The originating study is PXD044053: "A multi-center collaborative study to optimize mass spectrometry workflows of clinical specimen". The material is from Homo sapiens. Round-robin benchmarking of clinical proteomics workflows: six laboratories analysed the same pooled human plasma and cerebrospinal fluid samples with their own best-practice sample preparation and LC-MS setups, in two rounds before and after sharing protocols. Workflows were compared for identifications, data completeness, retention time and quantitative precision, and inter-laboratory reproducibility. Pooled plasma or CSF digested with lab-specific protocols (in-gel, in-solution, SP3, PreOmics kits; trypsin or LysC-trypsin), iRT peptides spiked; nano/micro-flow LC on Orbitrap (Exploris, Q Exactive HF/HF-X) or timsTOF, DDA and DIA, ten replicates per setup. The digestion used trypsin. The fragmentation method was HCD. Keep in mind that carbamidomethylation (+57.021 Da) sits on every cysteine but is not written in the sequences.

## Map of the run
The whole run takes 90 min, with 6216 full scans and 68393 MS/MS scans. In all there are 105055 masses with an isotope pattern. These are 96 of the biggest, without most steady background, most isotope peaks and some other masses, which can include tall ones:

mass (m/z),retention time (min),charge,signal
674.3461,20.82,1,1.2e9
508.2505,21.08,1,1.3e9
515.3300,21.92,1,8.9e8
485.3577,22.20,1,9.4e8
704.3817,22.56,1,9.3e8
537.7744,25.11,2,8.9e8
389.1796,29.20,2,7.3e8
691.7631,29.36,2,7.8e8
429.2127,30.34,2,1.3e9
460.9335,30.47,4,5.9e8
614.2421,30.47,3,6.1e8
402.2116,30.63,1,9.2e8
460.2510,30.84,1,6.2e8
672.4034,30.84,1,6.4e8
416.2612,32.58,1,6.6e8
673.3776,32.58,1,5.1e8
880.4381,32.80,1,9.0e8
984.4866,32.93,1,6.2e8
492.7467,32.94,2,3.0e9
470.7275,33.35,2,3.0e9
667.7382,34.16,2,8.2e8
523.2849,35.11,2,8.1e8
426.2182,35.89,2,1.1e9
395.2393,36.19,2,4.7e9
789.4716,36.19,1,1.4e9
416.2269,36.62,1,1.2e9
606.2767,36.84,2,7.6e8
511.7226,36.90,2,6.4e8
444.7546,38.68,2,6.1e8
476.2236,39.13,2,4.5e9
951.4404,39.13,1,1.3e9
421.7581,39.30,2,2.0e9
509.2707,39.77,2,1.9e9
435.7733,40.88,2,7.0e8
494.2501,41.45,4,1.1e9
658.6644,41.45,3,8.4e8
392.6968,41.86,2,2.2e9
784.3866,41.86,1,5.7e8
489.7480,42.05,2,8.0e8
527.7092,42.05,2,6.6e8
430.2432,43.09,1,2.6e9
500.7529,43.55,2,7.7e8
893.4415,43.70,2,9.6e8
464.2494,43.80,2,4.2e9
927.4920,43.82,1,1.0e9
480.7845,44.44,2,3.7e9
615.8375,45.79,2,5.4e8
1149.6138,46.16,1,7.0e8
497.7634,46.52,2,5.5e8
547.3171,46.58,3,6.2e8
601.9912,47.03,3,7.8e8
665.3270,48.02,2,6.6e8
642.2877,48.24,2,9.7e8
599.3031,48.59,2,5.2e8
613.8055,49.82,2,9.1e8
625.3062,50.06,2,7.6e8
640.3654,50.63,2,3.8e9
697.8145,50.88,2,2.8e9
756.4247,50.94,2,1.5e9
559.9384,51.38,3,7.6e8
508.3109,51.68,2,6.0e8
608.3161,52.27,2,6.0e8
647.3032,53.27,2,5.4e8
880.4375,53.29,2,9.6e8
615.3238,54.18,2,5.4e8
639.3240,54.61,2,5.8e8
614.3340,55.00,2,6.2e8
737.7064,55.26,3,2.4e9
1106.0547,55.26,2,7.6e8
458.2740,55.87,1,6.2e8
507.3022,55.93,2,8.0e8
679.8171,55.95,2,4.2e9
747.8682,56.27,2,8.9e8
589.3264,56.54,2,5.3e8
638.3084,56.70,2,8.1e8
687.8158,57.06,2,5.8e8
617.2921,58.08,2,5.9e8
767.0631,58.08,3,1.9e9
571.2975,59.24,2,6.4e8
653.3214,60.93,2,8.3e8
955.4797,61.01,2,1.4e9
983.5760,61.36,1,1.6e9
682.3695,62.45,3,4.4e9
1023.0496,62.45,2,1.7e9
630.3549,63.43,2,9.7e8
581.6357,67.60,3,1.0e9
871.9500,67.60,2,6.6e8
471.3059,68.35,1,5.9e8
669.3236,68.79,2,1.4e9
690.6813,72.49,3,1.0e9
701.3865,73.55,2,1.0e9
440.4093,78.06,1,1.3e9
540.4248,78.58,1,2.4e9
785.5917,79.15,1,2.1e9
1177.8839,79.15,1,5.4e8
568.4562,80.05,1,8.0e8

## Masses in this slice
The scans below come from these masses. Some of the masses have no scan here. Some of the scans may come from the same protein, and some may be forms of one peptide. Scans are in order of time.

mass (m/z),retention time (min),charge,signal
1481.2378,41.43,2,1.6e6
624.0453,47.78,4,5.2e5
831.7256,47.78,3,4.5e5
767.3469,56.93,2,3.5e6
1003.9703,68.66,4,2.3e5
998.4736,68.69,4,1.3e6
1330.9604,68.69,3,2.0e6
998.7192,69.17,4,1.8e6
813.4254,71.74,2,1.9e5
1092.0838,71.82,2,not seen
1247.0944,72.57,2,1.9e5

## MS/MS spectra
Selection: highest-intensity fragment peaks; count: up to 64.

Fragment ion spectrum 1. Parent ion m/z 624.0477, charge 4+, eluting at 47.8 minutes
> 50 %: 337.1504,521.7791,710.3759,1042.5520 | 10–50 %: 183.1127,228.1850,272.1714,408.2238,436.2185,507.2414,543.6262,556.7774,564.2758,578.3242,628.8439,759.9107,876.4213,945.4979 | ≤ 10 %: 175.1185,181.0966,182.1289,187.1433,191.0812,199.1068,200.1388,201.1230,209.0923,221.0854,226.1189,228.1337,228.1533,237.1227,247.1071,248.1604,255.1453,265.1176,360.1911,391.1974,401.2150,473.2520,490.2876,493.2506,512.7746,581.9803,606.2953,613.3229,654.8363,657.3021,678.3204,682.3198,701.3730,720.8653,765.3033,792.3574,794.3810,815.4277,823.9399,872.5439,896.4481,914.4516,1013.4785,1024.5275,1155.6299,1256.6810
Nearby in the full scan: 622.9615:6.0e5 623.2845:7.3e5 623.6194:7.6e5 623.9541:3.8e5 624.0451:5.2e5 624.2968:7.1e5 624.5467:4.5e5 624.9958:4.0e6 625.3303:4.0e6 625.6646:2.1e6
Peak assignments: 175.1185: y1, 272.1714: y2, 401.2150: y3, 564.2758: y4, 678.3204: y5, 792.3574: y6, 876.4213: b7, 1013.4785: b8, 507.2414: b8++, 556.7774: b9++, 613.3229: b10++, 720.8653: b12++, 794.3810: b13++, 255.1453: y2-NH3, 654.8363: b11-H2O++
Match: DQTIRFDHVITNM[+15.9949]NNNYEPR
Estimated probability: 0.99
Source protein: Complement C1q subcomponent subunit B (C1QB, P02746)
Further peaks fit a co-eluting peptide: EPQVYTLPPSRDELTK [z=3] - 248.1604: y2, 490.2876: y4, 945.4979: y8, 1042.5520: y9, 1155.6299: y10, 1256.6810: y11

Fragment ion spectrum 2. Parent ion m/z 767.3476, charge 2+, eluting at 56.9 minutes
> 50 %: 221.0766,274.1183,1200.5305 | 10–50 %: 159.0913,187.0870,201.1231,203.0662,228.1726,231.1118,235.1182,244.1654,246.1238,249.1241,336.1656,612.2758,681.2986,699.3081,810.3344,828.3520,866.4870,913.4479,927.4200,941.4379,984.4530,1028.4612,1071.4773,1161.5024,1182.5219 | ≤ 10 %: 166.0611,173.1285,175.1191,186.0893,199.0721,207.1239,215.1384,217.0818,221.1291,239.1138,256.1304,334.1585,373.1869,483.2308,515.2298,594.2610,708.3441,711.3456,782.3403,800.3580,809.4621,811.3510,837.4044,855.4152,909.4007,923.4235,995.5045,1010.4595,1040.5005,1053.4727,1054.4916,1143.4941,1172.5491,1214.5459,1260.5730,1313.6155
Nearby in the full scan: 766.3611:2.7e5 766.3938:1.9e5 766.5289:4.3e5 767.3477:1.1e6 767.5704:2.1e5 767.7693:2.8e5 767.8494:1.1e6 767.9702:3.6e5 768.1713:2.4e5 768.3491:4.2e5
Peak assignments: 221.0766: y2, 334.1585: y3, 1161.5024: y10, 1260.5730: y11, 274.1183: b2, 373.1869: b3, 708.3441: b6, 855.4152: b7, 984.4530: b8, 1200.5305: b10, 1313.6155: b11, 203.0662: y2-H2O, 1143.4941: y10-H2O, 837.4044: b7-H2O, 1053.4727: b9-H2O, 1182.5219: b10-H2O, 246.1238: a2, 173.1285: int LS-CO, 199.0721: int ES-H2O, 201.1231: int LS, 207.1239: int PH-CO, 217.0818: int ES, 221.1291: int TF-CO, 231.1118: int TF-H2O, 235.1182: int PH, 239.1138: int HT, 249.1241: int TF, 336.1656: int PHT, 483.2308: int PHTF, 612.2758: int PHTFE, 699.3081: int PHTFES, 159.0913: immonium W
Match: SWVPHTFESELSD
Estimated probability: 0.99
Source protein: Alpha-1B-glycoprotein (A1BG, P04217)

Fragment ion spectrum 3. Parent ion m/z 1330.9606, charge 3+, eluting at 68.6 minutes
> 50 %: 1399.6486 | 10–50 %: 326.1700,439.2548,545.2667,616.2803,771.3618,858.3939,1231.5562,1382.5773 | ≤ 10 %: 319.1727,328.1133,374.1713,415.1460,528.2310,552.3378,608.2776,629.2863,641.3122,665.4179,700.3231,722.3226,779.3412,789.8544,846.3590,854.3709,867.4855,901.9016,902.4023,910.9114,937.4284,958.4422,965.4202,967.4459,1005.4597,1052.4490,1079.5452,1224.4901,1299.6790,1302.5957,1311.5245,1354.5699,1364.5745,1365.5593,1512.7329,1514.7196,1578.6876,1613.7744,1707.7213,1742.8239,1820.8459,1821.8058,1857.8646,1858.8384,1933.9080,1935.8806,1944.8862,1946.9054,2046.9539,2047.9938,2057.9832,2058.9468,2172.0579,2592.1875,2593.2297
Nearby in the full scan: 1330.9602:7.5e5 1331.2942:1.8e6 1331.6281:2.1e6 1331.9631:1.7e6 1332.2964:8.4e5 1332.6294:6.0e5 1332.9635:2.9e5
Peak assignments: 319.1727: y3, 545.2667: y5, 771.3618: y7, 858.3939: y8, 1005.4597: y9, 1231.5562: y11, 616.2803: y11++, 1302.5957: y12, 1399.6486: y13, 700.3231: y13++, 1512.7329: y14, 1613.7744: y15, 1742.8239: y16, 1857.8646: y17, 1944.8862: y18, 2057.9832: y19, 608.2776: b5, 722.3226: b6, 779.3412: b7, 965.4202: b8, 1052.4490: b9, 1224.4901: b11, 1311.5245: b12, 1382.5773: b13, 1578.6876: b15, 789.8544: b15++, 1707.7213: b16, 854.3709: b16++, 1820.8459: b17, 910.9114: b17++, 1933.9080: b18, 967.4459: b18++, 2046.9539: b19, 2592.1875: b24, 528.2310: y5-NH3, 1364.5745: b13-H2O, 1365.5593: b13-NH3, 901.9016: b17-H2O++, 902.4023: b17-NH3++, 958.4422: b18-H2O++, 937.4284: a8, 1354.5699: a13, 326.1700: int PVE, 374.1713: int PEF, 439.2548: int PVEL, 552.3378: int PVELI, 665.4179: int PVELIL
Match: LHDNQNGWSGDSAPVELILSDETLPAPEFSPEPESGR
Estimated probability: 0.99
Source protein: Alpha-1B-glycoprotein (A1BG, P04217)

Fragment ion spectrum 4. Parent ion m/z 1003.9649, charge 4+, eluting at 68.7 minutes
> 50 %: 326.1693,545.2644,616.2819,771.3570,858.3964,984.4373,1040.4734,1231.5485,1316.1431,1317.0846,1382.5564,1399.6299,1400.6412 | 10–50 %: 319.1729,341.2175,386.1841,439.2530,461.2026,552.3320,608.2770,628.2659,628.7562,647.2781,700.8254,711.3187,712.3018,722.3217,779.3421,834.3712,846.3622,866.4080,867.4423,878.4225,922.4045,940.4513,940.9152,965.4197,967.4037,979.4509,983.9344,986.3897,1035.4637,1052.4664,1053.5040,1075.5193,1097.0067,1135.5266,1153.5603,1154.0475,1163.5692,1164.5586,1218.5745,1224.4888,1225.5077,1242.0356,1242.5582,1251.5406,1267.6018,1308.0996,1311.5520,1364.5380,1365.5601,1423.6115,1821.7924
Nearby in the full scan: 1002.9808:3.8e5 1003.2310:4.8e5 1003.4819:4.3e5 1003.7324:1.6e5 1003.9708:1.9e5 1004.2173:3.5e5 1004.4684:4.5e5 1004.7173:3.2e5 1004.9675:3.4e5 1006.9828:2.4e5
Compared with scan 3, the neutral mass is about 21.97 Da heavier. Shared peaks include scan 3's b13, y3, y5, y7, y8, y11, y11++ and y13.
Peak assignments: 319.1729: y3, 545.2644: y5, 771.3570: y7, 386.1841: y7++, 858.3964: y8, 1231.5485: y11, 616.2819: y11++, 1399.6299: y13, 983.9344: y18++, 1040.4734: y19++, 1097.0067: y20++, 1153.5603: y21++, 1267.6018: y23++, 1316.1431: y24++, 608.2770: b5, 722.3217: b6, 779.3421: b7, 965.4197: b8, 1052.4664: b9, 1224.4888: b11, 1311.5520: b12, 1382.5564: b13, 647.2781: b12-H2O++, 1364.5380: b13-H2O, 1365.5601: b13-NH3, 1242.0356: b23-H2O++, 1242.5582: b23-NH3++, 326.1693: int PVE, 439.2530: int PVEL, 461.2026: int PEFS, 984.4373: y18++ iso1, 1400.6412: y13 iso1
Match: LHDNQNGWSGDSAPVELILSDETLPAPEFSPEPESGR, carrying a sodium ion in place of a proton (+21.982 Da) at an undetermined site
Estimated probability: 0.90
Source protein: Alpha-1B-glycoprotein (A1BG, P04217)

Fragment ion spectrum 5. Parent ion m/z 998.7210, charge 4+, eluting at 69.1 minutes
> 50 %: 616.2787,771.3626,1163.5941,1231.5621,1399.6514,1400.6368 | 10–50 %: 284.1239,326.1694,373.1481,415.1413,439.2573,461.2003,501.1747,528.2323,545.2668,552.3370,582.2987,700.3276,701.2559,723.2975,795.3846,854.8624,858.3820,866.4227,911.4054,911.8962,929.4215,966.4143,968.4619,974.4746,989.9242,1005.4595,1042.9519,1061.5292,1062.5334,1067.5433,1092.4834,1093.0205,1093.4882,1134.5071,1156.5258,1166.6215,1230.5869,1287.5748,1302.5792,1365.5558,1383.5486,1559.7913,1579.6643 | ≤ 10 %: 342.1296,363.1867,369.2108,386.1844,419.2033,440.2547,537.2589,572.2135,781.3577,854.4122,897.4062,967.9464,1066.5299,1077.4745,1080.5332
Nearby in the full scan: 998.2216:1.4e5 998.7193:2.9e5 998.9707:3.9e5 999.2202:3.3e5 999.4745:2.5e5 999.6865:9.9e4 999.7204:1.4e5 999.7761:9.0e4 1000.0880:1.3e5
Compared with scan 3, the neutral mass is about 0.99 Da heavier. Recurring here: scan 3's y7, y8, y9, y11, y11++, y12, y13 and y13++. Moved by the same mass, divided by the ion's charge: that scan's b8 to 966.4143, b13 to 1383.5486, b15 to 1579.6643, b16++ to 854.8624, b17++ to 911.4054.
Peak assignments: 545.2668: y5, 771.3626: y7, 386.1844: y7++, 858.3820: y8, 1005.4595: y9, 1134.5071: y10, 1231.5621: y11, 616.2787: y11++, 1302.5792: y12, 1399.6514: y13, 700.3276: y13++, 929.4215: y17++, 723.2975: b6, 966.4143: b8, 1383.5486: b13, 1579.6643: b15, 854.8624: b16++, 911.4054: b17++, 967.9464: b18++, 528.2323: y5-NH3, 1365.5558: b13-H2O, 326.1694: int PVE, 439.2573: int PVEL, 461.2003: int PEFS, 552.3370: int PVELI
Match: LHDNQN[+0.9840]GWSGDSAPVELILSDETLPAPEFSPEPESGR
Estimated probability: 0.75
Not ruled out: LHDN[+0.9840]QNGWSGDSAPVELILSDETLPAPEFSPEPESGR (confidence 0.10); LHDNQ[+0.9840]NGWSGDSAPVELILSDETLPAPEFSPEPESGR (confidence 0.05)
The doubt is over which residue is modified.
Source protein: Alpha-1B-glycoprotein (A1BG, P04217)

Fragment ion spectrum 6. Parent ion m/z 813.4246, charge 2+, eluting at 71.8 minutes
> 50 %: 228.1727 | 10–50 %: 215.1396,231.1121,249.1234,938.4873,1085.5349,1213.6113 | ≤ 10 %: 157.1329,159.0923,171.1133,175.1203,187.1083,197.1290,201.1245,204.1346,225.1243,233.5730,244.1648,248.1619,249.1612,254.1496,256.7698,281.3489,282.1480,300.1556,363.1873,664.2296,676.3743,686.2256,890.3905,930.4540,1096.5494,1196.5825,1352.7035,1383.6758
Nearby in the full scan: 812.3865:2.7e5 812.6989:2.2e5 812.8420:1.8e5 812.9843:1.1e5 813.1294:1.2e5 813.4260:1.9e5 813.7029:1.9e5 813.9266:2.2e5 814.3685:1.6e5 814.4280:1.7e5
Peak assignments: 248.1619: y2, 363.1873: y3, 676.3743: y6, 938.4873: y8, 1085.5349: y9, 1213.6113: y10, 300.1556: b3, 1196.5825: y10-NH3, 225.1243: b2-H2O, 282.1480: b3-H2O, 215.1396: a2
Match: EIGIQFFDSLLDTK
Estimated probability: 0.99
Source protein: Granulocyte-macrophage colony-stimulating factor receptor subunit alpha (CSF2RA, P15509)

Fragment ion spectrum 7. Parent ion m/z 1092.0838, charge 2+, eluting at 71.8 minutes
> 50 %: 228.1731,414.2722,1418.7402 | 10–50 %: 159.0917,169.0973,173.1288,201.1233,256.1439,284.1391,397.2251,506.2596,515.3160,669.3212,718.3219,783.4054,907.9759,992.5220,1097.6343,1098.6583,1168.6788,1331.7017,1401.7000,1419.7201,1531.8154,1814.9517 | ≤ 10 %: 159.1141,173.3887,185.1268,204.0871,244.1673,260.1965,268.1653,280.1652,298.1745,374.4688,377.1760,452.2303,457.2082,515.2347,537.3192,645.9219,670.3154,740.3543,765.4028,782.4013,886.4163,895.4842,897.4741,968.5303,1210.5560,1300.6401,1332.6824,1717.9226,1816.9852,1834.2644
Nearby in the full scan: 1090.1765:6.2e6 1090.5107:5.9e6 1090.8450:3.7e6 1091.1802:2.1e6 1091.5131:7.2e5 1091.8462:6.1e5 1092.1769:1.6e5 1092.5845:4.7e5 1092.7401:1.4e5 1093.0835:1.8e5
Peak assignments: 260.1965: y2, 414.2722: y4, 515.3160: y5, 1097.6343: y10, 1168.6788: y11, 1331.7017: y12, 1418.7402: y13, 1531.8154: y14, 1717.9226: y15, 1814.9517: y16, 907.9759: y16++, 201.1233: b2, 298.1745: b3, 1401.7000: y13-NH3, 280.1652: b3-H2O, 173.1288: a2, 169.0973: int PA, 256.1439: int PW-CO, 268.1653: int APV, 284.1391: int PW, 397.2251: int PWL, 452.2303: int PAPW, 718.3219: int PWLSM[+31.9898]A, 159.0917: immonium W
Match: SLPAPWLSM[+31.9898]APVSWITPGLK
Estimated probability: 0.90
Source protein: Alpha-1B-glycoprotein (A1BG, P04217)

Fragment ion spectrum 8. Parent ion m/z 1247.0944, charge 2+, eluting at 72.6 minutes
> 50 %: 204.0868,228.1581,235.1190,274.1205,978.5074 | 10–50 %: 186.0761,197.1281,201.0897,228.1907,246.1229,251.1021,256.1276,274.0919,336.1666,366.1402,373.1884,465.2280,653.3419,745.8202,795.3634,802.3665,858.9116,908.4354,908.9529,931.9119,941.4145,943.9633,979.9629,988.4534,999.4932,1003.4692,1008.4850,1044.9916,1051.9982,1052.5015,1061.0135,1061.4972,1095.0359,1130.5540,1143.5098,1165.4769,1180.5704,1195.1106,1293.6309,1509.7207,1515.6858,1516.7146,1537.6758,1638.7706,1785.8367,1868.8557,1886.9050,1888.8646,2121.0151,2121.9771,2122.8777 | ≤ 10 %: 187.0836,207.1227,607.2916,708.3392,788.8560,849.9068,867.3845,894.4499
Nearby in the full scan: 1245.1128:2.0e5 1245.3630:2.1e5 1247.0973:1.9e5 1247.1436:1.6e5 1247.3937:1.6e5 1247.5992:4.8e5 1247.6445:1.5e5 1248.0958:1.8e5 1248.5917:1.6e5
Peak assignments: none made
Match: no confident match

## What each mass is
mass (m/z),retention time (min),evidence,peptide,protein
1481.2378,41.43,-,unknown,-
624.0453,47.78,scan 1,DQTIRFDHVITNM[+15.9949]NNNYEPR,C1QB
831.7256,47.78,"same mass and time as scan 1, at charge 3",DQTIRFDHVITNM[+15.9949]NNNYEPR,C1QB
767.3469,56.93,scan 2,SWVPHTFESELSD,A1BG
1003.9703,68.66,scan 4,LHDNQNGWSGDSAPVELILSDETLPAPEFSPEPESGR + a sodium ion in place of a proton (+21.982 Da) (site open),A1BG
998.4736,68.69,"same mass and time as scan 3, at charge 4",LHDNQNGWSGDSAPVELILSDETLPAPEFSPEPESGR,A1BG
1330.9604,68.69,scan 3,LHDNQNGWSGDSAPVELILSDETLPAPEFSPEPESGR,A1BG
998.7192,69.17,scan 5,LHDNQN[+0.9840]GWSGDSAPVELILSDETLPAPEFSPEPESGR (site uncertain),A1BG
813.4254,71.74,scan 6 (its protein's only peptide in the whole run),EIGIQFFDSLLDTK,CSF2RA (rests on one peptide)
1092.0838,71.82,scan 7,SLPAPWLSM[+31.9898]APVSWITPGLK,A1BG
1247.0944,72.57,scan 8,unknown,-

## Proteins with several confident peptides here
- Scans 2, 3, 4, 5 and 7: 3 peptides of Alpha-1B-glycoprotein (A1BG, P04217). These scans cover residues 115-134, 283-319 and 474-486 of its 495 residues.